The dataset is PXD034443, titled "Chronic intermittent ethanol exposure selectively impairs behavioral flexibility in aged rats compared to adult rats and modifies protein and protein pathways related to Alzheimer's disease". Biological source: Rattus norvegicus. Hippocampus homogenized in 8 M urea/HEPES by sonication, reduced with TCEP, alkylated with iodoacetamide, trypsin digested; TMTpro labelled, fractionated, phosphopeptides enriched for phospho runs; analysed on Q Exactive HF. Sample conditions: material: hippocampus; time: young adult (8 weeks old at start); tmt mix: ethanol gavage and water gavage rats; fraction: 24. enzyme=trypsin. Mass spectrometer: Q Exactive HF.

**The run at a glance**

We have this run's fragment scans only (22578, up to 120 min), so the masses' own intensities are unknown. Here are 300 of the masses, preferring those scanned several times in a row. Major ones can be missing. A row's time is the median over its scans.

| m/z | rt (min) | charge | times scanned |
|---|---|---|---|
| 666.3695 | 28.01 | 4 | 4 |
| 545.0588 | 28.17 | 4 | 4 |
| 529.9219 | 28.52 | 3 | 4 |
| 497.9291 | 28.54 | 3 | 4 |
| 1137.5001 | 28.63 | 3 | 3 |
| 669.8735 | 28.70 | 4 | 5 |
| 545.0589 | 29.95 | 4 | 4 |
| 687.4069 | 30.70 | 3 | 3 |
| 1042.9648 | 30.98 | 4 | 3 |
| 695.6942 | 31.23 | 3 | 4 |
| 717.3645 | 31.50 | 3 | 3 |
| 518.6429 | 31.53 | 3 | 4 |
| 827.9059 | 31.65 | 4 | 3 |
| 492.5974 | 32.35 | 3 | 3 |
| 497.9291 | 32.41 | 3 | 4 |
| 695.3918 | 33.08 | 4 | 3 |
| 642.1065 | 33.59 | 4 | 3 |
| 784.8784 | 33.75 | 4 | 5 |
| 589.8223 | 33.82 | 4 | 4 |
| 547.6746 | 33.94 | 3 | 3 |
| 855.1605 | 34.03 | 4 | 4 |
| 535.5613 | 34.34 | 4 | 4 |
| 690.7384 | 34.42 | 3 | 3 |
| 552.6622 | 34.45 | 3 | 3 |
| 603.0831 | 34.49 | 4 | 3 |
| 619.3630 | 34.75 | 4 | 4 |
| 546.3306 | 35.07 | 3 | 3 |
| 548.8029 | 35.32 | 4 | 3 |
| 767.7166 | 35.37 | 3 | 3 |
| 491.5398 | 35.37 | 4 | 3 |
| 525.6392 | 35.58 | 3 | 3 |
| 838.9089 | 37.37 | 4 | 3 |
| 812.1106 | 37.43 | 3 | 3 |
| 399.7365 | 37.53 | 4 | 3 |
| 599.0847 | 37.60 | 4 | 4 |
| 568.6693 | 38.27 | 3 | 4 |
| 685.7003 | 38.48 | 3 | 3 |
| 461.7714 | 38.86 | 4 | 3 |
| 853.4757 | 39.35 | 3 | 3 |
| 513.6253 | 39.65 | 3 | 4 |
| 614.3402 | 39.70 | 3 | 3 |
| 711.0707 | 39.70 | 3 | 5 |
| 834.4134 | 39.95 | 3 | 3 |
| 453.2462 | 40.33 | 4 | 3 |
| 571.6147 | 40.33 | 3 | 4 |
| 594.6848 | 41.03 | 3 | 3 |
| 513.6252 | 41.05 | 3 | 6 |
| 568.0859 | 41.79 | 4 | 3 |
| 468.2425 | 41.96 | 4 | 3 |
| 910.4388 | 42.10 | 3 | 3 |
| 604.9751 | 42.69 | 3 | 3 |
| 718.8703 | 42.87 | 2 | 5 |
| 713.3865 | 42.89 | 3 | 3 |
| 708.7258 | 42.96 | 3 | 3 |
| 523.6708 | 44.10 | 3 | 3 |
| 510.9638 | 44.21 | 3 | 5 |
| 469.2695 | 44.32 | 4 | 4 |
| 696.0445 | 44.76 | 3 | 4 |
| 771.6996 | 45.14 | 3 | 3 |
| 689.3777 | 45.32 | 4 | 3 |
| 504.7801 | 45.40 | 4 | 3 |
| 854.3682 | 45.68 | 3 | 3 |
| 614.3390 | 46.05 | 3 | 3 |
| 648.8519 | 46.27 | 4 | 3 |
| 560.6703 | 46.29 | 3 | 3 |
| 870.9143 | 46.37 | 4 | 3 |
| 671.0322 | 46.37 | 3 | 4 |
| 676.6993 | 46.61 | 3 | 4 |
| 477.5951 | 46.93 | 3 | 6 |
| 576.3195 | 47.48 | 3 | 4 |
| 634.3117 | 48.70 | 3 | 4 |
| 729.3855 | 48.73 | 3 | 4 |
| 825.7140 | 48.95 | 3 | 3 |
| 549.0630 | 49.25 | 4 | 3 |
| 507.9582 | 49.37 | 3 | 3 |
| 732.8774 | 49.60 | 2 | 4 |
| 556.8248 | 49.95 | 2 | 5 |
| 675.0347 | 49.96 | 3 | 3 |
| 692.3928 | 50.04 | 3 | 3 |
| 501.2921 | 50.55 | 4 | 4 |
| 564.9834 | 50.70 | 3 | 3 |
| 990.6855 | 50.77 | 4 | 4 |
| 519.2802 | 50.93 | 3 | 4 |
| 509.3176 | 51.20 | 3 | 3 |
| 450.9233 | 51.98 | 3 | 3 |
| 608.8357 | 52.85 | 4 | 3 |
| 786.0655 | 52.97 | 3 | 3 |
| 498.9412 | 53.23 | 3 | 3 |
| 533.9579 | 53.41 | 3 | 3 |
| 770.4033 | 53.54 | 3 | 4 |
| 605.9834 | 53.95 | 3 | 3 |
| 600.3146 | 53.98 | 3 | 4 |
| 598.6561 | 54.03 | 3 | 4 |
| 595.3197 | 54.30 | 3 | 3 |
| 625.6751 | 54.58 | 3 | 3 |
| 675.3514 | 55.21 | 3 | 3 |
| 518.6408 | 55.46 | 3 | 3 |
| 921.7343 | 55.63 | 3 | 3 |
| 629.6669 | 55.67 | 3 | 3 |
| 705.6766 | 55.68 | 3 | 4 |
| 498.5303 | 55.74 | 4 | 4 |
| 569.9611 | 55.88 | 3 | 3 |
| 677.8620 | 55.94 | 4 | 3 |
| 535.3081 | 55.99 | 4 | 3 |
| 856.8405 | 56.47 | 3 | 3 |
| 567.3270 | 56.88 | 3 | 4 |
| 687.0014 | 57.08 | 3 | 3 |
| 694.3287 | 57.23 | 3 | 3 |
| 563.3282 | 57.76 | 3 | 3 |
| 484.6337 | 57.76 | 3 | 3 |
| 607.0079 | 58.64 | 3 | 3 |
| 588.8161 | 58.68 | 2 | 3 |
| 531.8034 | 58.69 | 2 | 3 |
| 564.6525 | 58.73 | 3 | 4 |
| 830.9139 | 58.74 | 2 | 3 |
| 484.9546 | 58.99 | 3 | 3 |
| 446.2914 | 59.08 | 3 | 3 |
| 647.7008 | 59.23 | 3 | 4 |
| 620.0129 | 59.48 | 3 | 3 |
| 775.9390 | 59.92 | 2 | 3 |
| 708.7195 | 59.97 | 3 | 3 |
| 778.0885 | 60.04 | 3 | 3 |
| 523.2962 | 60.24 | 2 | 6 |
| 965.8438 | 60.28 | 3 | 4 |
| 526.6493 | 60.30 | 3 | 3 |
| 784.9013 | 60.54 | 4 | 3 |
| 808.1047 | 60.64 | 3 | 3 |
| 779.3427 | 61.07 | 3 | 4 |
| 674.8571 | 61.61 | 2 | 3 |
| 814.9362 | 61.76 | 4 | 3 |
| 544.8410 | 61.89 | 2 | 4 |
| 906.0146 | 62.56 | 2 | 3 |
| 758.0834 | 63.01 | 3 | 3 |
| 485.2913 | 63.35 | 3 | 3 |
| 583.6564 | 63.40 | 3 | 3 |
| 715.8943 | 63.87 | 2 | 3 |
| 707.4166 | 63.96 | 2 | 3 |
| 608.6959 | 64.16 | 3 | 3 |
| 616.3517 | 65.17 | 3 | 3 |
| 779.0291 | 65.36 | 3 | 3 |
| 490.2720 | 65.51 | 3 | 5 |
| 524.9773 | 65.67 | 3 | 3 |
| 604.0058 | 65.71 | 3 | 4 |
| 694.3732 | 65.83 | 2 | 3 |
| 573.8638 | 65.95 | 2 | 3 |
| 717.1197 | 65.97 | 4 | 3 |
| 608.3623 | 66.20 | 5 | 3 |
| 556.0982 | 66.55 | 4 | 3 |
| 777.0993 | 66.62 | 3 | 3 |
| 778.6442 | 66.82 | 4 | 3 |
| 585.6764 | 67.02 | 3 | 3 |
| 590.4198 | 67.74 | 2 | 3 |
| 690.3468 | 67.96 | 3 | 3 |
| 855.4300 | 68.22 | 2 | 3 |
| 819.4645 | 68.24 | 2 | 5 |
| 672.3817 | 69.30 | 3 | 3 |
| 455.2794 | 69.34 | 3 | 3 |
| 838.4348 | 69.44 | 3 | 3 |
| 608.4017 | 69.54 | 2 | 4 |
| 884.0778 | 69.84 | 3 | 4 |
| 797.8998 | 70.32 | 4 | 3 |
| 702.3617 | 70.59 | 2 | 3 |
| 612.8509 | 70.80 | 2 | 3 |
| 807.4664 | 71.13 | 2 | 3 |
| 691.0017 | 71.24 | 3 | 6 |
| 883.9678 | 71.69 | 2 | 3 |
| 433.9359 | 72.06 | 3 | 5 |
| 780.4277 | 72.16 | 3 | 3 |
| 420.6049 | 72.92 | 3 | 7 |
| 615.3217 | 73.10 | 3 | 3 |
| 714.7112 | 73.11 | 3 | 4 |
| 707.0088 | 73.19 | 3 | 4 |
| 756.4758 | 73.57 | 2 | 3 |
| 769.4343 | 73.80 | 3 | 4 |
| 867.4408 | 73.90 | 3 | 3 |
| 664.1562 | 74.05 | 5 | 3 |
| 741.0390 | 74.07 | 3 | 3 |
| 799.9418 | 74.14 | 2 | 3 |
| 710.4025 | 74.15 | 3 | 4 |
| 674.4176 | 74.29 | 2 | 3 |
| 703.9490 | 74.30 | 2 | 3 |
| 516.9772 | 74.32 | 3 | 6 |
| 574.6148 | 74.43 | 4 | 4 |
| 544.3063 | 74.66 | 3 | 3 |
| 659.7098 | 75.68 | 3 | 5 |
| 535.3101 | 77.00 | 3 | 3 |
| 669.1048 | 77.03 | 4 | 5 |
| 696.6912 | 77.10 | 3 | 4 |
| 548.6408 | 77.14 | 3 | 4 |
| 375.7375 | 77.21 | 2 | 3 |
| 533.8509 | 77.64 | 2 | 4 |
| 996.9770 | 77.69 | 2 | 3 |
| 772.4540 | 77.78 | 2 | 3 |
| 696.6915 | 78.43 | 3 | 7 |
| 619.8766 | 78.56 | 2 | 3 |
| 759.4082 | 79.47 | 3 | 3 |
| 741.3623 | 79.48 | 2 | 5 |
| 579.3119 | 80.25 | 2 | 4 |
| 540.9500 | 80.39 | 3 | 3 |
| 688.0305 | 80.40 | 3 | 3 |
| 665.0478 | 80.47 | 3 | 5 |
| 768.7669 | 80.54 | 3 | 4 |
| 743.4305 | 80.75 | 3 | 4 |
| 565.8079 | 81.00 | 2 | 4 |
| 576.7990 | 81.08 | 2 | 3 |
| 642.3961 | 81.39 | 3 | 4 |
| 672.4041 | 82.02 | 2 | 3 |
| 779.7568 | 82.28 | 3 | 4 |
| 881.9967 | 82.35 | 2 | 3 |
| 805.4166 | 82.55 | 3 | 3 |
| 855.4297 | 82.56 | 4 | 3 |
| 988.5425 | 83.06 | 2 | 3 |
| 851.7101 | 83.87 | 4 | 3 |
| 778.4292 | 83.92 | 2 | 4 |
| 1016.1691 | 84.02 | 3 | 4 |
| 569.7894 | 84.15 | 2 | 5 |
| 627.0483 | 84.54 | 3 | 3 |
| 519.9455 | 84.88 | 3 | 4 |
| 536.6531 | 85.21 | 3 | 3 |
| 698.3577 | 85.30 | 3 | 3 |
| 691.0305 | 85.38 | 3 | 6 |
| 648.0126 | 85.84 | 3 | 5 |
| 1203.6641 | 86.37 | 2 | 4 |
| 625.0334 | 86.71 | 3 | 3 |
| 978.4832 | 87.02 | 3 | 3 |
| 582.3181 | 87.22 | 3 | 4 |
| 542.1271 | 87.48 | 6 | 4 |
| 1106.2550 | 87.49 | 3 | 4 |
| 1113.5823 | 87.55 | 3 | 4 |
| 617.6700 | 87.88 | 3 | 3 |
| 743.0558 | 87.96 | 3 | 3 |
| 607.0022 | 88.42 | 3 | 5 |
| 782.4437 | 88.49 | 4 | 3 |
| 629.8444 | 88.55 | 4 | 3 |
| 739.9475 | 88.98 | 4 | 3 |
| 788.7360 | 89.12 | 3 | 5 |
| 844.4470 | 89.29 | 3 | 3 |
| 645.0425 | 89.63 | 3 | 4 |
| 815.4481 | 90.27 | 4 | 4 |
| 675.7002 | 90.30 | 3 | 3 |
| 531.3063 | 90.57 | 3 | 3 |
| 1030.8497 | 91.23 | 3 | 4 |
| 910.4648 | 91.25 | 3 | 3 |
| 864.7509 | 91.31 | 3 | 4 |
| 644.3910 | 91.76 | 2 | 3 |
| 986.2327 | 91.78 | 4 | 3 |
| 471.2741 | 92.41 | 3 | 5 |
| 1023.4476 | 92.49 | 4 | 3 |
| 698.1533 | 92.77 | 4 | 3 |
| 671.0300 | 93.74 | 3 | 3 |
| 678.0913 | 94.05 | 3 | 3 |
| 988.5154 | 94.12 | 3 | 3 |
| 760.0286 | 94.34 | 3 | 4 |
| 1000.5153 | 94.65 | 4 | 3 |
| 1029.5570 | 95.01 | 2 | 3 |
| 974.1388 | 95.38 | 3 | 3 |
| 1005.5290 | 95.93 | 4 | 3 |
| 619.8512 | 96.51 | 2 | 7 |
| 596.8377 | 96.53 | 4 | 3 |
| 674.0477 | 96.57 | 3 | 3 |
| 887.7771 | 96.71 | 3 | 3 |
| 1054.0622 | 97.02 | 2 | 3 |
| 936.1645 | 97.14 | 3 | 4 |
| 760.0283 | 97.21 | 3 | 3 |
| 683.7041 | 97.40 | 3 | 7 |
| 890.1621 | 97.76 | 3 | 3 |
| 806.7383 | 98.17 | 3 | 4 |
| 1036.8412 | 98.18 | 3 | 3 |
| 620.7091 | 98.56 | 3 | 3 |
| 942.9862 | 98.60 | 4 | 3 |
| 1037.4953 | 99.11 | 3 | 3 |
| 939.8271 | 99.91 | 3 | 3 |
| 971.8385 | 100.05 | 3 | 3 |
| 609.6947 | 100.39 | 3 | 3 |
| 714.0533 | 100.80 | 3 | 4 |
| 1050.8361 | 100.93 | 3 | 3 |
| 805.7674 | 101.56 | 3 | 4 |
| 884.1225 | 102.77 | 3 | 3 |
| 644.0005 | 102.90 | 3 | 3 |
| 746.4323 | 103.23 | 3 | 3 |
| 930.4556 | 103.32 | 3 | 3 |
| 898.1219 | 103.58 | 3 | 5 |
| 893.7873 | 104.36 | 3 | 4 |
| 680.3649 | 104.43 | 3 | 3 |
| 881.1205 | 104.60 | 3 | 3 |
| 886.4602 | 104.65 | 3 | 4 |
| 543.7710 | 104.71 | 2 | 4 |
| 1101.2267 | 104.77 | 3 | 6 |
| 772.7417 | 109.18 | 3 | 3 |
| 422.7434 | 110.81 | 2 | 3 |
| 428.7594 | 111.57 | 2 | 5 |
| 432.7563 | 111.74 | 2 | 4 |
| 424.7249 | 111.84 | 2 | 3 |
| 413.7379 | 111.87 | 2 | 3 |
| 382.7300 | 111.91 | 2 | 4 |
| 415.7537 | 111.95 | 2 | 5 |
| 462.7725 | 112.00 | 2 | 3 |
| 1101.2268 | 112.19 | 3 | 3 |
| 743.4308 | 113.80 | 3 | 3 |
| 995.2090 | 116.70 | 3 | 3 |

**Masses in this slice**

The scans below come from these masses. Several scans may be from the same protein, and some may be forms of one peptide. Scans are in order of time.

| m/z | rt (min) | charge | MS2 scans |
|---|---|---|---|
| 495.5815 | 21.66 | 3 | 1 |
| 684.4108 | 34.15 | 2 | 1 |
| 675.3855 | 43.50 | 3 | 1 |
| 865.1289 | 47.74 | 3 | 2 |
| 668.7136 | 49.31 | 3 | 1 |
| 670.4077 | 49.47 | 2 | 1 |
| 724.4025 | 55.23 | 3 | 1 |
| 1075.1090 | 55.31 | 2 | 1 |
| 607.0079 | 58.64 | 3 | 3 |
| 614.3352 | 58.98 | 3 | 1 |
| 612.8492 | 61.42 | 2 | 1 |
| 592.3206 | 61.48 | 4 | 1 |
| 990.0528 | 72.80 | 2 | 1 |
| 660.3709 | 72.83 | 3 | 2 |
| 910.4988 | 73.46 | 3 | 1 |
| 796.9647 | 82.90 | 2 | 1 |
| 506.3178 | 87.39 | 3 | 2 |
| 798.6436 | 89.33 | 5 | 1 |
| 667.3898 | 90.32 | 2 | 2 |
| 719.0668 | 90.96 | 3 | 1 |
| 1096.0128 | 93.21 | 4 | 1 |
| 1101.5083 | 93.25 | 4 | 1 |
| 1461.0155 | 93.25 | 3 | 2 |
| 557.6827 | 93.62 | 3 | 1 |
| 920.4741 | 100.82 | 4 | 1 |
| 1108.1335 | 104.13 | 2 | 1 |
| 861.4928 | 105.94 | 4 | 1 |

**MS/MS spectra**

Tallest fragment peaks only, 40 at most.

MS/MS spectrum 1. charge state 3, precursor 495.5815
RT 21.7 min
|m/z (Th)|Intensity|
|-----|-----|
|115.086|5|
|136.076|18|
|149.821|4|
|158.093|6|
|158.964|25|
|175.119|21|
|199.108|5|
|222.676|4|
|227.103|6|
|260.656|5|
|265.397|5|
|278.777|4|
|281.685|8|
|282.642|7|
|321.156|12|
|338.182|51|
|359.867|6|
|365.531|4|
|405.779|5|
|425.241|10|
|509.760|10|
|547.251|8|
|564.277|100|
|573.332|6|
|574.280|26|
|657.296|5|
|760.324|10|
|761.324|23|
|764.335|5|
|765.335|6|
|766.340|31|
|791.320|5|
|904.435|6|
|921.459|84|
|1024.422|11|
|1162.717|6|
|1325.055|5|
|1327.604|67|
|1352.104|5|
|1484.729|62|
First choice: (+304.21)-REESDPEYR (0.99)
Marked peaks: 136.08 -> Y immonium, 158.09 -> y1-NH3, 175.12 -> y1, 199.11 -> internal-PE-CO, 227.10 -> internal-PE, 282.64 -> y4++, 321.16 -> y2-NH3, 338.18 -> y2, 509.76 -> b6++, 547.25 -> y4-NH3, 564.28 -> y4, 573.33 -> b2-NH3, 574.28 -> b7++, 766.34 -> y6, 904.44 -> b5-NH3, 921.46 -> b5, 1024.42 -> y8, 1484.73 -> p

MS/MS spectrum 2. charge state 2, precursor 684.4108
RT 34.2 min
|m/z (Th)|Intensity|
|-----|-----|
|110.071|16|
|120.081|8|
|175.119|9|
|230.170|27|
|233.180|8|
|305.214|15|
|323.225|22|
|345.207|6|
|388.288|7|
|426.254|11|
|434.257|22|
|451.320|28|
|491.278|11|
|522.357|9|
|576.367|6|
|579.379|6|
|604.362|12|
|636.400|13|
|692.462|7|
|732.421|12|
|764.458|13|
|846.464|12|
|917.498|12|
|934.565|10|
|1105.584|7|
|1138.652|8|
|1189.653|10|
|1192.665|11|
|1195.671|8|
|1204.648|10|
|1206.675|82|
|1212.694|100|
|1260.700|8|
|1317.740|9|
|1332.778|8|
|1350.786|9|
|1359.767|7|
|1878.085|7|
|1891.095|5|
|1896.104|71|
First choice: (+304.21)-EGIQNAK(+304.21) (0.99)
Marked peaks: 305.21 -> cleaved tag, 434.26 -> b1, 451.32 -> y1, 491.28 -> b2, 522.36 -> y2, 576.37 -> a3, 604.36 -> b3, 636.40 -> y3, 732.42 -> b4, 764.46 -> y4, 846.46 -> b5, 917.50 -> b6, 934.57 -> y6

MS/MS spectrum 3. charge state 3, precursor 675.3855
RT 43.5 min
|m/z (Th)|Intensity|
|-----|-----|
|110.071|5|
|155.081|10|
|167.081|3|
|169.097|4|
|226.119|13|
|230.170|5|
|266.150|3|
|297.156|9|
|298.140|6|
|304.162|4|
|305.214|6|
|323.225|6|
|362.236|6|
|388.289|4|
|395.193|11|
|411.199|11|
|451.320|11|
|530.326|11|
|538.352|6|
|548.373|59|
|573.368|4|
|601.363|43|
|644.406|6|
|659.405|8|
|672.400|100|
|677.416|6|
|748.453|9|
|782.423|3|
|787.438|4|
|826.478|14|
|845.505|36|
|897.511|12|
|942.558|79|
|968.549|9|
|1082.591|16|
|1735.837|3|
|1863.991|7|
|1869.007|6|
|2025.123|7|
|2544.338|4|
First choice: (+304.21)-GPAAAPGAANPPAEPK(+304.21) (0.99)
Marked peaks: 155.08 -> internal-PG, 169.10 -> internal-PA, 226.12 -> internal-APG, 266.15 -> internal-PPA, 297.16 -> internal-AAPG, 298.14 -> internal-PAE, 305.21 -> cleaved tag, 362.24 -> b1, 395.19 -> internal-PPAE, 411.20 -> internal-PGAAN, 451.32 -> y1, 530.33 -> b3, 548.37 -> y2, 573.37 -> a4, 601.36 -> b4, 644.41 -> a5, 659.41 -> y3-H2O, 672.40 -> b5, 677.42 -> y3, 748.45 -> y4, 826.48 -> b7, 845.51 -> y5, 897.51 -> b8, 942.56 -> y6, 968.55 -> b9, 1082.59 -> b10

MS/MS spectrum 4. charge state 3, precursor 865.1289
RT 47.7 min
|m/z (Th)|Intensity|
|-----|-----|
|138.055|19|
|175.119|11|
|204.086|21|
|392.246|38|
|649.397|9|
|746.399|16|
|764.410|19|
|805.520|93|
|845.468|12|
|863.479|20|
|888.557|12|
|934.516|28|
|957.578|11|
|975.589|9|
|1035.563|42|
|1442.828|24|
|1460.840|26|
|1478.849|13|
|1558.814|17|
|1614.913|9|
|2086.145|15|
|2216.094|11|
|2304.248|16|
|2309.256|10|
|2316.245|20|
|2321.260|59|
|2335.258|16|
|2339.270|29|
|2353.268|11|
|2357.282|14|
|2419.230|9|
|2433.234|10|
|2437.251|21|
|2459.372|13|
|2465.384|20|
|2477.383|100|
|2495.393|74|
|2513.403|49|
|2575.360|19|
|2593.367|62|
First choice: (+304.21)-SPTSSVATPSSTIST(+79.97)PTK(+304.21)R (0.95)
Marked peaks: 175.12 -> y1, 392.25 -> b1, 746.40 -> b5-H2O, 764.41 -> b5, 805.52 -> y4, 845.47 -> b6-H2O, 863.48 -> b6, 888.56 -> y5-H3PO4, 934.52 -> b7, 975.59 -> y6-H3PO4, 1035.56 -> b8, 1460.84 -> y11-H3PO4, 1558.81 -> y11, 2593.37 -> p

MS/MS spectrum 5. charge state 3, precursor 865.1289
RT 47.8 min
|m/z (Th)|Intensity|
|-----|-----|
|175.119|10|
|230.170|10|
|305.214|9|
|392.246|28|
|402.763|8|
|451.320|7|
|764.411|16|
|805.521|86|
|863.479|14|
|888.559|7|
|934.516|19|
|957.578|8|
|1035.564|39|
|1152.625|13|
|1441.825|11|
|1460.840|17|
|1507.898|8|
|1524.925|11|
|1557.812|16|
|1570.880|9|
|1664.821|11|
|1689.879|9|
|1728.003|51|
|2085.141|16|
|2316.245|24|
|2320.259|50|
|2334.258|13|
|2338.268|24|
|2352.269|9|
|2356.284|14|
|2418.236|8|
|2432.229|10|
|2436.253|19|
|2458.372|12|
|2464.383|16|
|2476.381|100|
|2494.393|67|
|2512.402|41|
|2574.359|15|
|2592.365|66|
The same precursor as scan 4 and at about the same time. Recurring here: scan 4's b1, b5, b6, b7, b8, y1 and y4.
First choice: (+304.21)-SPTSSVATPSSTIST(+79.97)PTK(+304.21)R (0.80) / (+304.21)-SPTSSVATPSSTIS(+79.97)TPTK(+304.21)R (0.05)
Localization is not certain.
Marked peaks (first sequence): 175.12 -> y1, 305.21 -> cleaved tag, 392.25 -> b1, 764.41 -> b5, 805.52 -> y4, 863.48 -> b6, 888.56 -> y5-H3PO4, 934.52 -> b7, 1035.56 -> b8, 1460.84 -> y11-H3PO4

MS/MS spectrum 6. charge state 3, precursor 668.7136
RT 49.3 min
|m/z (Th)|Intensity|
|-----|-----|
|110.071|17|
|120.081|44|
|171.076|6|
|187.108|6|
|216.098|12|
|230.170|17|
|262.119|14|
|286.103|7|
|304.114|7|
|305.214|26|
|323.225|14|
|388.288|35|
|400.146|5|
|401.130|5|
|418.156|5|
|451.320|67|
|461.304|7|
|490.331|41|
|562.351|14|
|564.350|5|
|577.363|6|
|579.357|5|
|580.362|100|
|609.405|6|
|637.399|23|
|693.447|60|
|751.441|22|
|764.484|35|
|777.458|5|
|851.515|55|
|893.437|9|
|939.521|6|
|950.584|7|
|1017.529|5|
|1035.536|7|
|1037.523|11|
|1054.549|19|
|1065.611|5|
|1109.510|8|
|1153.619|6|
First choice: GK(+304.21)FNTSDVSAIEK(+304.21) (0.99)
Marked peaks: 120.08 -> F immonium, 187.11 -> internal-VS, 216.10 -> internal-NT, 262.12 -> internal-FN, 286.10 -> internal-TSD-H2O, 304.11 -> internal-TSD, 305.21 -> cleaved tag, 418.16 -> internal-NTSD, 451.32 -> y1, 490.33 -> b2, 562.35 -> y2-H2O, 580.36 -> y2, 609.41 -> a3, 637.40 -> b3, 693.45 -> y3, 751.44 -> b4, 764.48 -> y4, 851.52 -> y5, 939.52 -> b6, 950.58 -> y6, 1037.52 -> b7-NH3, 1054.55 -> b7, 1065.61 -> y7, 1153.62 -> b8

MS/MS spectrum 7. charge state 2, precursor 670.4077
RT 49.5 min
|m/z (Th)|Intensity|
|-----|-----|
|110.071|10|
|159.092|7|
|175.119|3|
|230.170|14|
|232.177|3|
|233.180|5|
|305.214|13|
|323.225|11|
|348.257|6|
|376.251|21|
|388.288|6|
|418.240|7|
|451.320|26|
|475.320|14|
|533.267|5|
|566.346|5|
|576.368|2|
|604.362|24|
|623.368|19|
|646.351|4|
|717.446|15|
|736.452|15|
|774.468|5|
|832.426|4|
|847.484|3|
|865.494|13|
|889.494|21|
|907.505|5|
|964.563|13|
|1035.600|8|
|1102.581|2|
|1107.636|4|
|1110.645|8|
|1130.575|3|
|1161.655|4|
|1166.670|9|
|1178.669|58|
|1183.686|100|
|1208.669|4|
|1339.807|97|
First choice: (+304.21)-AVELGDK(+304.21) (0.99)
Marked peaks: 305.21 -> cleaved tag, 348.26 -> a1, 376.25 -> b1, 451.32 -> y1, 475.32 -> b2, 566.35 -> y2, 576.37 -> a3, 604.36 -> b3, 623.37 -> y3, 717.45 -> b4, 736.45 -> y4, 774.47 -> b5, 847.48 -> y5-H2O, 865.49 -> y5, 889.49 -> b6, 964.56 -> y6, 1339.81 -> p
Likely co-fragmented peptide: (+304.21)-VASEQSSHPTC(+57.02)TVGVWIDVGSR [z=4] - 175.12 -> y1, 418.24 -> y4, 533.27 -> y5, 646.35 -> y6, 832.43 -> y7, 1130.58 -> b8

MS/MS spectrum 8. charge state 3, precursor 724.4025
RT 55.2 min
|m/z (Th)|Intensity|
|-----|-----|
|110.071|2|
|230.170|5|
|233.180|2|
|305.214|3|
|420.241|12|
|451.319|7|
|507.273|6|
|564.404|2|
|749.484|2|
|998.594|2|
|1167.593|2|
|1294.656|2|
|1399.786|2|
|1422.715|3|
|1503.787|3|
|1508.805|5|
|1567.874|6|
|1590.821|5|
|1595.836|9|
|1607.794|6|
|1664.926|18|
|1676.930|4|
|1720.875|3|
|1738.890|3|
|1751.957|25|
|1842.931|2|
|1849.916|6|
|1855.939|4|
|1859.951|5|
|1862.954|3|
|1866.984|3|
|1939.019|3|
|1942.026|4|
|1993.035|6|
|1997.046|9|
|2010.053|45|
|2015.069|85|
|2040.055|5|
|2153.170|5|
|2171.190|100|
First choice: unassigned

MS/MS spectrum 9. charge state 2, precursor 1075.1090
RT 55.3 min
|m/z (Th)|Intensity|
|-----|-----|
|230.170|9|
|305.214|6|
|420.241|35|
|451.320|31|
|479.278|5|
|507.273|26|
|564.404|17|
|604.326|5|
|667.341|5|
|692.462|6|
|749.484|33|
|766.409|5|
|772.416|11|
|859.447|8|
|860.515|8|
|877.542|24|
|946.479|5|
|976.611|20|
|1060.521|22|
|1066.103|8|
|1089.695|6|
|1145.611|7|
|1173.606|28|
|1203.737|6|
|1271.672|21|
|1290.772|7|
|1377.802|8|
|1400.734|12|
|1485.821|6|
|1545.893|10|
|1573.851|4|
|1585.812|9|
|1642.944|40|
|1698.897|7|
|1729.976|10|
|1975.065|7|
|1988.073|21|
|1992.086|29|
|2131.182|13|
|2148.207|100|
First choice: (+304.21)-DSPPASSNIVQGQIK(+304.21) (0.99)
Marked peaks: 305.21 -> cleaved tag, 420.24 -> b1, 451.32 -> y1, 479.28 -> a2, 507.27 -> b2, 564.40 -> y2, 604.33 -> b3, 692.46 -> y3, 749.48 -> y4, 772.42 -> b5, 859.45 -> b6, 860.52 -> y5-NH3, 877.54 -> y5, 946.48 -> b7, 976.61 -> y6, 1060.52 -> b8, 1066.10 -> p-H2O++, 1089.70 -> y7, 1145.61 -> a9, 1173.61 -> b9, 1203.74 -> y8, 1290.77 -> y9, 1377.80 -> y10, 1400.73 -> b11, 1545.89 -> y12, 1585.81 -> b13, 1642.94 -> y13, 1698.90 -> b14, 1729.98 -> y14

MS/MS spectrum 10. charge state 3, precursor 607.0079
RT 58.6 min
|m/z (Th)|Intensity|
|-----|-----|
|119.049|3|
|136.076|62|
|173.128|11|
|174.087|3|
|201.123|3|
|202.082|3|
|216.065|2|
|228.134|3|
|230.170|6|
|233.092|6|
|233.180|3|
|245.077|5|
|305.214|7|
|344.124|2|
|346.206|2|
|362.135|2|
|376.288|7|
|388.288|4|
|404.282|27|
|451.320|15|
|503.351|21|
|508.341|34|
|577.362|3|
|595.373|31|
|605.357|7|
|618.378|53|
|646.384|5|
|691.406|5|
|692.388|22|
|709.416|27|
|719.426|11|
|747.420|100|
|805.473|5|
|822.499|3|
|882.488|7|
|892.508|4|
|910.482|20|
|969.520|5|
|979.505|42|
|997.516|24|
First choice: (+304.21)-VVDEYSLNSGK(+304.21) (0.99)
Marked peaks: 136.08 -> Y immonium, 173.13 -> internal-SL-CO, 174.09 -> internal-NS-CO, 201.12 -> internal-SL, 202.08 -> internal-NS, 228.13 -> internal-LN, 245.08 -> internal-DE, 305.21 -> cleaved tag, 346.21 -> y4-H2O++, 376.29 -> a1, 404.28 -> b1, 451.32 -> y1, 503.35 -> b2, 508.34 -> y2, 577.36 -> y3-H2O, 595.37 -> y3, 618.38 -> b3, 691.41 -> y4-H2O, 692.39 -> y4-NH3, 709.42 -> y4, 719.43 -> a4, 747.42 -> b4, 805.47 -> y5-NH3, 822.50 -> y5, 882.49 -> a5, 892.51 -> y6-NH3, 910.48 -> b5, 969.52 -> a6, 979.51 -> b6-H2O, 997.52 -> b6

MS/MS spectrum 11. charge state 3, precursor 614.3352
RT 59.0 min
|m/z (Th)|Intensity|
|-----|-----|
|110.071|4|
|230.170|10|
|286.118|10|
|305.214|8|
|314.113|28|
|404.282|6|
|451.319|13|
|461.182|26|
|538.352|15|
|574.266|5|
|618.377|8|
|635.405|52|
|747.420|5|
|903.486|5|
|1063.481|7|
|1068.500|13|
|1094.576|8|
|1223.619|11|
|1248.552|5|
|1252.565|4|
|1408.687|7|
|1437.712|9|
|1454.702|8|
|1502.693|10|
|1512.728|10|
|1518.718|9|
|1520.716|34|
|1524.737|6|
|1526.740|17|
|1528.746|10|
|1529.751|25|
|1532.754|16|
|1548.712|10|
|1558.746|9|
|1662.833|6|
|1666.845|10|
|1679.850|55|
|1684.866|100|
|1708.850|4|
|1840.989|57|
First choice: unidentified

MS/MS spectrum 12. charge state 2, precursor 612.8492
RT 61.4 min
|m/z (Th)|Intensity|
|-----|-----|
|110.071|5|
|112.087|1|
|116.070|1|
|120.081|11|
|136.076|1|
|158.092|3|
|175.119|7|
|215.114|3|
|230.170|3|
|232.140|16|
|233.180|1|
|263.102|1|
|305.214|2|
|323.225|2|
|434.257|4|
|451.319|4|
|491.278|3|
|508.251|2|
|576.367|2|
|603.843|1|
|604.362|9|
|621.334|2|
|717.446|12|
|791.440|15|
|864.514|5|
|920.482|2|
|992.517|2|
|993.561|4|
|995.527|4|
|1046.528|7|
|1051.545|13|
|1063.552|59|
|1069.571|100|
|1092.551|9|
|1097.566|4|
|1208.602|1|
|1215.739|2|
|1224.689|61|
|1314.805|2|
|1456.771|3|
First choice: (+304.21)-EGLLFEGR (0.99)
Marked peaks: 112.09 -> R-NH3 immonium, 120.08 -> F immonium, 158.09 -> y1-NH3, 175.12 -> y1, 215.11 -> y2-NH3, 232.14 -> y2, 305.21 -> cleaved tag, 434.26 -> b1, 491.28 -> b2, 508.25 -> y4, 576.37 -> a3, 603.84 -> p-H2O++, 604.36 -> b3, 621.33 -> y5, 717.45 -> b4, 791.44 -> y7, 864.51 -> b5, 993.56 -> b6, 1224.69 -> p

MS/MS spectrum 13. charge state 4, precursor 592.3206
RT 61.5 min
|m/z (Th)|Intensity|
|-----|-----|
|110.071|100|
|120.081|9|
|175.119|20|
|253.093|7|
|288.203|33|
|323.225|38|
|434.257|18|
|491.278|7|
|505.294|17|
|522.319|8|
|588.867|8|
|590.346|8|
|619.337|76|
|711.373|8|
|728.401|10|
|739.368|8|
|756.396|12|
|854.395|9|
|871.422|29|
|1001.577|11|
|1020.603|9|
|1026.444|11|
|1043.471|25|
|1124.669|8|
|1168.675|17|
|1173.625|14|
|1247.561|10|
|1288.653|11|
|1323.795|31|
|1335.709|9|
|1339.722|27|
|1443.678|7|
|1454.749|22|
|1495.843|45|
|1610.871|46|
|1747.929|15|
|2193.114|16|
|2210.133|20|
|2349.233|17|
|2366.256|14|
First choice: (+304.21)-EANLQALIATGGDINAAIER + a sodium ion in place of a proton (+21.982 Da) (site open) (0.40) / (+304.21)-EGQK(+304.21)EDRDVLSYYR (0.10)
Different peptides fit this precursor.
Marked peaks (first sequence): 175.12 -> y1, 434.26 -> b1, 505.29 -> b2, 619.34 -> b3, 1747.93 -> y17, 2366.26 -> p

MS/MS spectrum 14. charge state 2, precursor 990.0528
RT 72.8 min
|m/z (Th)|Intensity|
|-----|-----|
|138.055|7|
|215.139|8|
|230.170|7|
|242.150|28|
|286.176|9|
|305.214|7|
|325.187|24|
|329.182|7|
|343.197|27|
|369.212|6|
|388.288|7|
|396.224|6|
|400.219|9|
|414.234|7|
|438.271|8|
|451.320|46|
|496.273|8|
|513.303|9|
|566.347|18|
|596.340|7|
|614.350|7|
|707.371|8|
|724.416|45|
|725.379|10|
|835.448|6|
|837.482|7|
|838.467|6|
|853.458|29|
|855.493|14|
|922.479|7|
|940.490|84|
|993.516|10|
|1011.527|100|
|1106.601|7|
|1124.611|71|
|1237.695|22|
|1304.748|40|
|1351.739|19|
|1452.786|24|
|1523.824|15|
First choice: LQTLATNLLASEASDK(+304.21) (0.99)
Marked peaks: 215.14 -> internal-TL, 242.15 -> b2, 286.18 -> internal-TLA, 305.21 -> cleaved tag, 325.19 -> b3-H2O, 329.18 -> internal-TNL, 343.20 -> b3, 400.22 -> internal-LATN, 414.23 -> internal-QTLA, 438.27 -> b4-H2O, 451.32 -> y1, 566.35 -> y2, 724.42 -> y4, 725.38 -> b7-NH3, 835.45 -> y5-H2O, 837.48 -> b8-H2O, 838.47 -> b8-NH3, 853.46 -> y5, 855.49 -> b8, 922.48 -> y6-H2O, 940.49 -> y6, 993.52 -> y7-H2O, 1011.53 -> y7, 1106.60 -> y8-H2O, 1124.61 -> y8, 1237.70 -> y9, 1351.74 -> y10, 1452.79 -> y11, 1523.82 -> y12

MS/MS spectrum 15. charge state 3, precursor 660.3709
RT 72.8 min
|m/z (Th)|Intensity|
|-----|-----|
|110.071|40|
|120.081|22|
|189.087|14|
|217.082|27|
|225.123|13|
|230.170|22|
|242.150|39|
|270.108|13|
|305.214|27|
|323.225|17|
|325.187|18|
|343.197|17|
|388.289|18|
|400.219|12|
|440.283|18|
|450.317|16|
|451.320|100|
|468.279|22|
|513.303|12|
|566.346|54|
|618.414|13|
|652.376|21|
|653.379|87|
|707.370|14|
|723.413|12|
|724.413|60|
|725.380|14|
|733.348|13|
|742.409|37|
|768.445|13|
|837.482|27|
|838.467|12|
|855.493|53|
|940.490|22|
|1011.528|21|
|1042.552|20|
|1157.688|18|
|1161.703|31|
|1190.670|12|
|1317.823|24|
The same neutral mass as scan 14, at another charge and at about the same time. Recurring here: scan 14's b2, b3, b8, y1, y2, y4, y6 and y7.
First choice: LQTLATNLLASEASDK(+304.21) (0.99)
Marked peaks: 189.09 -> internal-SE-CO, 217.08 -> internal-SE, 225.12 -> b2-NH3, 242.15 -> b2, 305.21 -> cleaved tag, 325.19 -> b3-H2O, 343.20 -> b3, 400.22 -> internal-LATN, 451.32 -> y1, 566.35 -> y2, 653.38 -> y3, 724.41 -> y4, 725.38 -> b7-NH3, 742.41 -> b7, 837.48 -> b8-H2O, 838.47 -> b8-NH3, 855.49 -> b8, 940.49 -> y6, 1011.53 -> y7

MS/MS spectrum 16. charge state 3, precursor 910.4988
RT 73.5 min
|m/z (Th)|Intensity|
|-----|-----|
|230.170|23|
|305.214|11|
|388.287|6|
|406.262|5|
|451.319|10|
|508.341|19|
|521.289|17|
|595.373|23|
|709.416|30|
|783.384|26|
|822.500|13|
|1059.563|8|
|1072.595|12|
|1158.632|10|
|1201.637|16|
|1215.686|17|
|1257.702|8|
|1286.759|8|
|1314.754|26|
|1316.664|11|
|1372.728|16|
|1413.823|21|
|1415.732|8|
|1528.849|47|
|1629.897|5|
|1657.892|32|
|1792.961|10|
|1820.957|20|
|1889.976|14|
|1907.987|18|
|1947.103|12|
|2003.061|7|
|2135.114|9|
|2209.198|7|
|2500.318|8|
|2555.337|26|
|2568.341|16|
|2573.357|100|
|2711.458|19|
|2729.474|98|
Relative to scan 10, this peptide measures about 910.47 Da heavier. Shared peaks include scan 10's y1, y2, y3, y4 and y5. Shifted by that mass: scan 10's b1 to 1314.75 (b6 here), b2 to 1413.82 (b7 here), b3 to 1528.85 (b8 here), b4 to 1657.89 (b9 here), b5 to 1820.96 (b10 here).
First choice: (+304.21)-TDFDK(+304.21)VVDEYSLNSGK(+304.21) (0.99)
Marked peaks: 305.21 -> cleaved tag, 406.26 -> b1, 451.32 -> y1, 508.34 -> y2, 521.29 -> b2, 595.37 -> y3, 709.42 -> y4, 783.38 -> b4, 822.50 -> y5, 1072.60 -> y7, 1201.64 -> y8, 1215.69 -> b5, 1286.76 -> a6, 1314.75 -> b6, 1316.66 -> y9, 1413.82 -> b7, 1415.73 -> y10, 1528.85 -> b8, 1629.90 -> a9, 1657.89 -> b9, 1792.96 -> a10, 1820.96 -> b10, 1889.98 -> b11-H2O, 1907.99 -> b11, 1947.10 -> y12, 2003.06 -> b12-H2O, 2135.11 -> b13, 2209.20 -> y14, 2729.47 -> p

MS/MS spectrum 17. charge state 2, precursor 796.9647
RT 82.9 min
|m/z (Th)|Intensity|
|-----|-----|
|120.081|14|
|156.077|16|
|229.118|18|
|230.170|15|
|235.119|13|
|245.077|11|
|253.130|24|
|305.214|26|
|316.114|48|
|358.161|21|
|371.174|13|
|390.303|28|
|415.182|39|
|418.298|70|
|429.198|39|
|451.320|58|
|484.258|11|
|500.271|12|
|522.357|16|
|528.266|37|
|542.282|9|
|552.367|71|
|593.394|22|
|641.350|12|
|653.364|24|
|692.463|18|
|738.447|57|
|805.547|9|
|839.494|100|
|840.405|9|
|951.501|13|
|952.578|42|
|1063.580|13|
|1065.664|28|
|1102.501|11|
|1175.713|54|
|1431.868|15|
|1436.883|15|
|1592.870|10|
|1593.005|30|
First choice: IDEAVLITWTK(+304.21) (0.99)
Marked peaks: 229.12 -> b2, 245.08 -> internal-DE, 305.21 -> cleaved tag, 316.11 -> internal-DEA, 358.16 -> b3, 415.18 -> internal-DEAV, 429.20 -> b4, 451.32 -> y1, 500.27 -> a5, 528.27 -> b5, 552.37 -> y2, 641.35 -> b6, 738.45 -> y3, 839.49 -> y4, 952.58 -> y5, 1065.66 -> y6

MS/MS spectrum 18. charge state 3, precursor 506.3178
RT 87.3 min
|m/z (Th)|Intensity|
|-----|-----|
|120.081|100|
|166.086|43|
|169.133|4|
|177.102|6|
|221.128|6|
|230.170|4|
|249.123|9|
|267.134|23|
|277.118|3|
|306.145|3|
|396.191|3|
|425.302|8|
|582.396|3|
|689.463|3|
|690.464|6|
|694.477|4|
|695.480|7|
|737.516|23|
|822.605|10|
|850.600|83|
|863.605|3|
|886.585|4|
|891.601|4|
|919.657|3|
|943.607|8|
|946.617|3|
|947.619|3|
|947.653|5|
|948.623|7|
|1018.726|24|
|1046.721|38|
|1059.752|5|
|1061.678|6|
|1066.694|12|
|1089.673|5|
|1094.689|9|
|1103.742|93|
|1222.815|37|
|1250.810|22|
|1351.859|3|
First choice: (+304.21)-K(+304.21)LPVGFTF (0.99)
Marked peaks: 120.08 -> F immonium, 166.09 -> y1, 249.12 -> y2-H2O, 267.13 -> y2, 306.15 -> internal-GFT, 396.19 -> y3-H2O, 737.52 -> b1, 822.61 -> a2, 850.60 -> b2, 919.66 -> a3, 947.65 -> b3, 1018.73 -> a4, 1046.72 -> b4, 1103.74 -> b5, 1222.82 -> a6, 1250.81 -> b6, 1351.86 -> b7

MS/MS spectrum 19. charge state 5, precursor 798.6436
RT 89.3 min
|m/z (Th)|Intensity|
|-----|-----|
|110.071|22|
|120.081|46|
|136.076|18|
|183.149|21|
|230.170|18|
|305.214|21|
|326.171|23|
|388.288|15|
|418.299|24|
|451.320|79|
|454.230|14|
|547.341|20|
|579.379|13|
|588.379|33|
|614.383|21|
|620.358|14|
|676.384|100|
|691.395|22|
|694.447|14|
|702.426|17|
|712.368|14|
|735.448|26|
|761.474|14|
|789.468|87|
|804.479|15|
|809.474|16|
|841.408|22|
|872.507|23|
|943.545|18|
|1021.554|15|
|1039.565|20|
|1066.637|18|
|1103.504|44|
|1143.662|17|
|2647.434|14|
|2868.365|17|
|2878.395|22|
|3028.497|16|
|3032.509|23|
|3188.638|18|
First choice: (+304.21)-IEEIPLDQVDIDK(+304.21)ENEMLITVAHFHK(+304.21) (0.90)
Marked peaks: 110.07 -> H immonium, 120.08 -> F immonium, 305.21 -> cleaved tag, 326.17 -> internal-PLD, 418.30 -> b1, 451.32 -> y1, 454.23 -> internal-PLDQ, 547.34 -> b2, 588.38 -> y2, 620.36 -> y8-NH3++, 676.38 -> b3, 735.45 -> y3, 761.47 -> a4, 789.47 -> b4, 872.51 -> y4, 943.55 -> y5, 1143.66 -> y7

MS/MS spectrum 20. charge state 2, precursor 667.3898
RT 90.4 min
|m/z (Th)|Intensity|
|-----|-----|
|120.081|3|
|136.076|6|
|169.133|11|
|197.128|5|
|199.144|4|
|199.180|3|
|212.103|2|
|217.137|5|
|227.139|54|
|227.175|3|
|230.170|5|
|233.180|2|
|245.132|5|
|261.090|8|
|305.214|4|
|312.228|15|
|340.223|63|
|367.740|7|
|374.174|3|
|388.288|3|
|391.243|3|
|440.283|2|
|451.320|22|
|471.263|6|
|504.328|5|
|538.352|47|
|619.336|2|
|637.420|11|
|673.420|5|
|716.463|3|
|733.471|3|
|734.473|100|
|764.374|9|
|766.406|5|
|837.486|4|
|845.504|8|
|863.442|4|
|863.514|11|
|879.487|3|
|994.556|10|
First choice: (+42.01)-ALIMEPVSK(+304.21) (0.99)
Marked peaks: 169.13 -> internal-PV-CO, 197.13 -> internal-PV, 199.14 -> a2, 199.18 -> internal-LI-CO, 217.14 -> internal-IM-CO, 227.14 -> b2, 227.18 -> internal-LI, 245.13 -> internal-IM, 261.09 -> internal-ME, 305.21 -> cleaved tag, 312.23 -> a3, 340.22 -> b3, 367.74 -> y4++, 374.17 -> internal-IME, 451.32 -> y1, 471.26 -> b4, 538.35 -> y2, 637.42 -> y3, 716.46 -> y4-H2O, 734.47 -> y4, 845.50 -> y5-H2O, 863.51 -> y5, 994.56 -> y6

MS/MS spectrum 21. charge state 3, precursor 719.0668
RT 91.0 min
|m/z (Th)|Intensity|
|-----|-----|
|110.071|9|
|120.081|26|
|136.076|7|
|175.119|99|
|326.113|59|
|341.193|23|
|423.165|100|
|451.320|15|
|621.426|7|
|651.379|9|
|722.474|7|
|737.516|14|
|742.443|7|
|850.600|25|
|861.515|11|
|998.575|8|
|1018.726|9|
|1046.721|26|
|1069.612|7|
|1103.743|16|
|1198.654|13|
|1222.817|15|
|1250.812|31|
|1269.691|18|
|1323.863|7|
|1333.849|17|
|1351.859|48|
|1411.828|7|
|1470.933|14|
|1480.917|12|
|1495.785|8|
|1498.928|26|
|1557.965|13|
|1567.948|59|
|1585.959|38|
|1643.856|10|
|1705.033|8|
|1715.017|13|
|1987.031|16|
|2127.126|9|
Relative to scan 18, the neutral mass is about 638.25 Da heavier. The peaks in common include that scan's b1, b2, b4, b5, b6 and b7.
First choice: (+304.21)-K(+304.21)LPVGFTFSFPC(+47.98)R (0.90)
Marked peaks: 120.08 -> F immonium, 175.12 -> y1, 326.11 -> y2, 423.17 -> y3, 737.52 -> b1, 850.60 -> b2, 1018.73 -> a4, 1046.72 -> b4, 1103.74 -> b5, 1222.82 -> a6, 1250.81 -> b6, 1323.86 -> a7, 1333.85 -> b7-H2O, 1351.86 -> b7, 1470.93 -> a8, 1480.92 -> b8-H2O, 1498.93 -> b8, 1557.97 -> a9, 1567.95 -> b9-H2O, 1585.96 -> b9, 1715.02 -> b10-H2O

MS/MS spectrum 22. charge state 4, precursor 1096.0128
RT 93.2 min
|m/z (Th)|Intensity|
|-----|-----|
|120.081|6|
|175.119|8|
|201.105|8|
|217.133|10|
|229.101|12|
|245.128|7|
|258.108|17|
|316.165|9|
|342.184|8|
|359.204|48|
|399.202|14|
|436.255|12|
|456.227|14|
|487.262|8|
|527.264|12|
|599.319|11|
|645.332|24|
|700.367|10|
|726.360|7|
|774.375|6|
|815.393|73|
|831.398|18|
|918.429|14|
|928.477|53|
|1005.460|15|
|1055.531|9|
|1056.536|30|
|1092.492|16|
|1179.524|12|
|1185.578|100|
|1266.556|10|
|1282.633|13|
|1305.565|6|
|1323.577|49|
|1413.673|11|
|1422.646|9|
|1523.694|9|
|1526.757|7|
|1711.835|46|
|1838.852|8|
First choice: (+304.21)-MYTDIQEPMLNAAQEQFGGNPFATVGSSSSSGEGTQPSR (0.99)
Marked peaks: 120.08 -> F immonium, 175.12 -> y1, 201.11 -> internal-PM-CO, 217.13 -> internal-PF-CO, 229.10 -> internal-PM, 245.13 -> internal-PF, 258.11 -> internal-QE, 316.17 -> internal-PFA, 342.18 -> internal-PML, 359.20 -> y3, 436.26 -> b1, 456.23 -> internal-PMLN, 487.26 -> y4, 527.26 -> internal-PMLNA, 599.32 -> b2, 645.33 -> y6, 700.37 -> b3, 774.38 -> y7, 815.39 -> b4, 831.40 -> y8, 918.43 -> y9, 928.48 -> b5, 1005.46 -> y10, 1056.54 -> b6, 1092.49 -> y11, 1179.52 -> y12, 1185.58 -> b7, 1266.56 -> y13, 1282.63 -> b8, 1305.57 -> y14-H2O, 1323.58 -> y14, 1413.67 -> b9, 1422.65 -> y15, 1523.69 -> y16, 1526.76 -> b10, 1711.84 -> b12, 1838.85 -> y19

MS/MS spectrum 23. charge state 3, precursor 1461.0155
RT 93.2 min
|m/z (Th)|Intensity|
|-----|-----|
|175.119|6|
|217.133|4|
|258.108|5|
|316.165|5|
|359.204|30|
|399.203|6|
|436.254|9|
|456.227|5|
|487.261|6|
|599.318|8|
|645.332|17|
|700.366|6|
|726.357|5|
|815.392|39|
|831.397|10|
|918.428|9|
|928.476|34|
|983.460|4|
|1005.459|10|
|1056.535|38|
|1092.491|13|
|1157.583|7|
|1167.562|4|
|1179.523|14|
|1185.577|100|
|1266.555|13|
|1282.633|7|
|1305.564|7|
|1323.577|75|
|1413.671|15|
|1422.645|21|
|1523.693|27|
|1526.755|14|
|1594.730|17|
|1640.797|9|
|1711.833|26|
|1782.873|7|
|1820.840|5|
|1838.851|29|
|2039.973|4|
The same neutral mass as scan 22, in a different charge state and at about the same time. Shared peaks include that scan's y10, y11, y12, y13, y14, y15, y16 and y19.
First choice: (+304.21)-MYTDIQEPMLNAAQEQFGGNPFATVGSSSSSGEGTQPSR (0.99)
Marked peaks: 175.12 -> y1, 258.11 -> internal-QE, 316.17 -> internal-PFA, 359.20 -> y3, 436.25 -> b1, 456.23 -> internal-PMLN, 487.26 -> y4, 599.32 -> b2, 645.33 -> y6, 700.37 -> b3, 815.39 -> b4, 831.40 -> y8, 918.43 -> y9, 928.48 -> b5, 1005.46 -> y10, 1056.54 -> b6, 1092.49 -> y11, 1157.58 -> a7, 1167.56 -> b7-H2O, 1179.52 -> y12, 1185.58 -> b7, 1266.56 -> y13, 1282.63 -> b8, 1305.56 -> y14-H2O, 1323.58 -> y14, 1413.67 -> b9, 1422.65 -> y15, 1523.69 -> y16, 1526.76 -> b10, 1594.73 -> y17, 1640.80 -> b11, 1711.83 -> b12, 1782.87 -> b13, 1820.84 -> y19-H2O, 1838.85 -> y19, 2039.97 -> b15

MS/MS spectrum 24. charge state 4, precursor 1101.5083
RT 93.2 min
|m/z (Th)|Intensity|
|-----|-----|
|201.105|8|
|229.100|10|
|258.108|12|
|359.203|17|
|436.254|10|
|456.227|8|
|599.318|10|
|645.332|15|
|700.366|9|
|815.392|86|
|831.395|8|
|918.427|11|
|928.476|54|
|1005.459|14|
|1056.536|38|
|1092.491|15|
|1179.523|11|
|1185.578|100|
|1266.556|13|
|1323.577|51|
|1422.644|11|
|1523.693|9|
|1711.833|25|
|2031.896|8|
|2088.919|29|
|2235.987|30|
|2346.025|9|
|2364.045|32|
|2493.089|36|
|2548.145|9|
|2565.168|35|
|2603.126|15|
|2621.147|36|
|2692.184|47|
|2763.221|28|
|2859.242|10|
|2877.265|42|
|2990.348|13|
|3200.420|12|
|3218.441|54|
First choice: unidentified

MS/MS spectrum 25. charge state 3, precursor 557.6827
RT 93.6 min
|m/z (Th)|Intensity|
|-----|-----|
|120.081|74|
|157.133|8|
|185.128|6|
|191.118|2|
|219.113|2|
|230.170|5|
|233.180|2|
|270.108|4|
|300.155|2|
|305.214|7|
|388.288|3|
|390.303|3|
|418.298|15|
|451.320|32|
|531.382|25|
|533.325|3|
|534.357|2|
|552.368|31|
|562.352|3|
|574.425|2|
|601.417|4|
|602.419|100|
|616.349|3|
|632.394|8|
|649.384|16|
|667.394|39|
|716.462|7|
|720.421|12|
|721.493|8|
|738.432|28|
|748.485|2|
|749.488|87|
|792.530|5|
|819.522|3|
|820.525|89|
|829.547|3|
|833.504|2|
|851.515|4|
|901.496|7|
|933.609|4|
First choice: (+304.21)-LLAFALADTK(+304.21) (0.99)
Marked peaks: 120.08 -> F immonium, 157.13 -> internal-LA-CO, 185.13 -> internal-LA, 191.12 -> internal-AF-CO, 219.11 -> internal-AF, 300.16 -> internal-LAD, 305.21 -> cleaved tag, 390.30 -> a1, 418.30 -> b1, 451.32 -> y1, 531.38 -> b2, 534.36 -> y2-H2O, 552.37 -> y2, 574.43 -> a3, 602.42 -> b3, 649.38 -> y3-H2O, 667.39 -> y3, 720.42 -> y4-H2O, 721.49 -> a4, 738.43 -> y4, 749.49 -> b4, 792.53 -> a5, 820.53 -> b5, 833.50 -> y5-H2O, 851.52 -> y5, 933.61 -> b6

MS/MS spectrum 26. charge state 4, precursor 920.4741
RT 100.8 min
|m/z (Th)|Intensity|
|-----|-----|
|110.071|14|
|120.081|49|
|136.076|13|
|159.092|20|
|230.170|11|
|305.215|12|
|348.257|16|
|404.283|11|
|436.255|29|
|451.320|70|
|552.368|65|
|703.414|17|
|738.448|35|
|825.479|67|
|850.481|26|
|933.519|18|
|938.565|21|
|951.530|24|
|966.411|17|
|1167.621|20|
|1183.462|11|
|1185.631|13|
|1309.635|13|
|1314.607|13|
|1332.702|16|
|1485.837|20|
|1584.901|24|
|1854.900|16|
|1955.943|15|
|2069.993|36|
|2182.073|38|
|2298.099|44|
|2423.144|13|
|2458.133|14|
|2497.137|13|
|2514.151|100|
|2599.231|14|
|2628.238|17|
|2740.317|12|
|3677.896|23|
First choice: (+304.21)-MPLGFTFSFPC(+57.02)HQTNLDC(+57.02)GILISWTK(+304.21) (0.99)
Marked peaks: 110.07 -> H immonium, 120.08 -> F immonium, 159.09 -> W immonium, 305.22 -> cleaved tag, 436.26 -> b1, 451.32 -> y1, 552.37 -> y2, 703.41 -> b4, 738.45 -> y3, 825.48 -> y4, 850.48 -> b5, 933.52 -> b6-H2O, 938.57 -> y5, 951.53 -> b6, 1167.62 -> b8-H2O, 1185.63 -> b8, 1332.70 -> b9, 1854.90 -> b13, 1955.94 -> b14, 2069.99 -> b15, 2298.10 -> b17, 2458.13 -> b18, 2497.14 -> b19-H2O, 2628.24 -> b20

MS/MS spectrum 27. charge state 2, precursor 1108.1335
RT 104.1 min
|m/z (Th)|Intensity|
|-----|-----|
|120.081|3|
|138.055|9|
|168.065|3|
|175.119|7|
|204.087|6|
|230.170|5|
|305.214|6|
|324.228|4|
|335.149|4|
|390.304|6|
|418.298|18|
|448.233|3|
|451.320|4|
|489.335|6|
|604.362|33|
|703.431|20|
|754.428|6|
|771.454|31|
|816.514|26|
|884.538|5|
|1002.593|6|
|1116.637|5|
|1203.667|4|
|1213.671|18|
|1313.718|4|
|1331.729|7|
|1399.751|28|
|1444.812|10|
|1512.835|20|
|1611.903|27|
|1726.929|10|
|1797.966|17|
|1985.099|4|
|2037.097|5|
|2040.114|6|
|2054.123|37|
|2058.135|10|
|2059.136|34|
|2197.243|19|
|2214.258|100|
First choice: (+304.21)-LADVLWNSQIPLLIC(+57.02)R (0.99)
Marked peaks: 175.12 -> y1, 305.21 -> cleaved tag, 324.23 -> internal-IPL, 335.15 -> y2, 390.30 -> a1, 418.30 -> b1, 448.23 -> y3, 489.34 -> b2, 604.36 -> b3, 703.43 -> b4, 754.43 -> y6-NH3, 771.45 -> y6, 816.51 -> b5, 884.54 -> y7, 1002.59 -> b6, 1116.64 -> b7, 1203.67 -> b8, 1213.67 -> y10, 1313.72 -> b9-H2O, 1331.73 -> b9, 1399.75 -> y11, 1444.81 -> b10, 1512.84 -> y12, 1611.90 -> y13, 1726.93 -> y14, 1797.97 -> y15

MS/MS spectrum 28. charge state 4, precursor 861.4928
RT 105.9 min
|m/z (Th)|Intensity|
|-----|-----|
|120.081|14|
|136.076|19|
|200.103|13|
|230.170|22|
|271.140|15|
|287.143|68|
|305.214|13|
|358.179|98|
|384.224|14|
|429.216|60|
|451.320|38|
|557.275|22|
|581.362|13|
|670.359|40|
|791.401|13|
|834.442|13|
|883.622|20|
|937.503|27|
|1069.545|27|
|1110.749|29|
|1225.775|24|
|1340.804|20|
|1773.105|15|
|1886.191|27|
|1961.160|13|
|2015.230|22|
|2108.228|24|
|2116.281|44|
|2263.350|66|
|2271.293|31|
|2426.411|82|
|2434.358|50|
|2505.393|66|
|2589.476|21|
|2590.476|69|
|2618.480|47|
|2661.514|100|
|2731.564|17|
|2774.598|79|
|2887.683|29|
First choice: (+42.01)-MIAAQLLAYYFTELK(+304.21)DDQVK(+304.21)K(+304.21) (0.99)
Marked peaks: 120.08 -> F immonium, 136.08 -> Y immonium, 200.10 -> internal-AQ, 271.14 -> internal-AAQ, 287.14 -> b2, 305.21 -> cleaved tag, 358.18 -> b3, 384.22 -> internal-IAAQ, 429.22 -> b4, 451.32 -> y1, 557.28 -> b5, 670.36 -> b6, 883.62 -> y2, 1110.75 -> y4, 1225.78 -> y5, 1340.80 -> y6, 1773.11 -> y7, 1886.19 -> y8, 2015.23 -> y9, 2116.28 -> y10, 2263.35 -> y11, 2426.41 -> y12, 2589.48 -> y13

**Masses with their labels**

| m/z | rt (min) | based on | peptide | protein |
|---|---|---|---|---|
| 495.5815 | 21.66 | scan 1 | (+304.21)-REESDPEYR | Wdr7 |
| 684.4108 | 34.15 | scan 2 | (+304.21)-EGIQNAK(+304.21) | Hk1 |
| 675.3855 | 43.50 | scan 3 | (+304.21)-GPAAAPGAANPPAEPK(+304.21) | Ubqln2 |
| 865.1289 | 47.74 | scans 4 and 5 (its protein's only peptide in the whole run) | (+304.21)-SPTSSVATPSSTIST(+79.97)PTK(+304.21)R | Cnksr2 (rests on one peptide) |
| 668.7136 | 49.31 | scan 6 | GK(+304.21)FNTSDVSAIEK(+304.21) | Hk1 |
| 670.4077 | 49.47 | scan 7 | (+304.21)-AVELGDK(+304.21) | Usp7 |
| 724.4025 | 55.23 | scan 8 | unassigned | - |
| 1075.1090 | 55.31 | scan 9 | (+304.21)-DSPPASSNIVQGQIK(+304.21) | Wdr7 |
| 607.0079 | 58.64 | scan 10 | (+304.21)-VVDEYSLNSGK(+304.21) | Hk1 |
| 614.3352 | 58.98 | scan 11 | unassigned | - |
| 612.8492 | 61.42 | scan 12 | (+304.21)-EGLLFEGR | Hk1 |
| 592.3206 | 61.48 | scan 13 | (+304.21)-EANLQALIATGGDINAAIER and a sodium ion in place of a proton (+21.982 Da), position not fixed by the fragments (only a guess) | Ubqln2, if the peptide is right |
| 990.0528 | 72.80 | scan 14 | LQTLATNLLASEASDK(+304.21) | Wdr7 |
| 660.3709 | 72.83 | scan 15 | LQTLATNLLASEASDK(+304.21) | Wdr7 |
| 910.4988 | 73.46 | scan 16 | (+304.21)-TDFDK(+304.21)VVDEYSLNSGK(+304.21) | Hk1 |
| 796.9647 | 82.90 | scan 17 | IDEAVLITWTK(+304.21) | Hk1 |
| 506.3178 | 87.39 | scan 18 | (+304.21)-K(+304.21)LPVGFTF | Hk1 |
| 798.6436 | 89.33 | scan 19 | (+304.21)-IEEIPLDQVDIDK(+304.21)ENEMLITVAHFHK(+304.21) | Usp7 |
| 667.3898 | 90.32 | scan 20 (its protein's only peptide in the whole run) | (+42.01)-ALIMEPVSK(+304.21) | Cnksr2 (rests on one peptide) |
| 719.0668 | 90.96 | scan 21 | (+304.21)-K(+304.21)LPVGFTFSFPC(+47.98)R | Hk1 |
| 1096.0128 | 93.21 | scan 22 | (+304.21)-MYTDIQEPMLNAAQEQFGGNPFATVGSSSSSGEGTQPSR | Ubqln2 |
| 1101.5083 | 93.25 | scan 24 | unassigned | - |
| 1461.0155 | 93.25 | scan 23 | (+304.21)-MYTDIQEPMLNAAQEQFGGNPFATVGSSSSSGEGTQPSR | Ubqln2 |
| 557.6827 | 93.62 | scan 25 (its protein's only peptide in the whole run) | (+304.21)-LLAFALADTK(+304.21) | Anapc4 (rests on one peptide) |
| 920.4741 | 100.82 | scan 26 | (+304.21)-MPLGFTFSFPC(+57.02)HQTNLDC(+57.02)GILISWTK(+304.21) | Hk1 |
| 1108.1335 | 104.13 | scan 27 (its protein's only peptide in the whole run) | (+304.21)-LADVLWNSQIPLLIC(+57.02)R | Nae1 (rests on one peptide) |
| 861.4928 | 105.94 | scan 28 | (+42.01)-MIAAQLLAYYFTELK(+304.21)DDQVK(+304.21)K(+304.21) | Hk1 |

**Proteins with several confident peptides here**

- Scans 1, 9, 14 and 15: 3 peptides of WD repeat-containing protein 7 (Wdr7, Q9ERH3). These scans cover residues 648-663, 773-781 and 934-948 of its 1488 residues.
- Scans 2, 6, 10, 12, 16, 17, 18, 21, 26 and 28: 10 peptides of Hexokinase-1 (Hk1, P05708). These scans cover residues 1-21, 147-159, 163-173, 316-323, 332-344, 347-353, 596-621 and 723-738 of its 918 residues.
- Scans 3, 22 and 23: 2 peptides of Ubiquilin 2 (Ubqln2, D4AA63). These scans cover residues 16-31 and 283-321 of its 638 residues. Scan 13 may belong here too.
- Scans 4, 5 and 20: 2 peptides of Connector enhancer of kinase suppressor of ras 2 (Cnksr2, Q9Z1T4). These scans cover residues 2-10 and 325-343 of its 1032 residues.
- Scans 7 and 19: 2 peptides of Ubiquitin carboxyl-terminal hydrolase 7 (Usp7, A0A8I5ZZJ8). These scans cover residues 967-973 and 1011-1036 of its 1141 residues.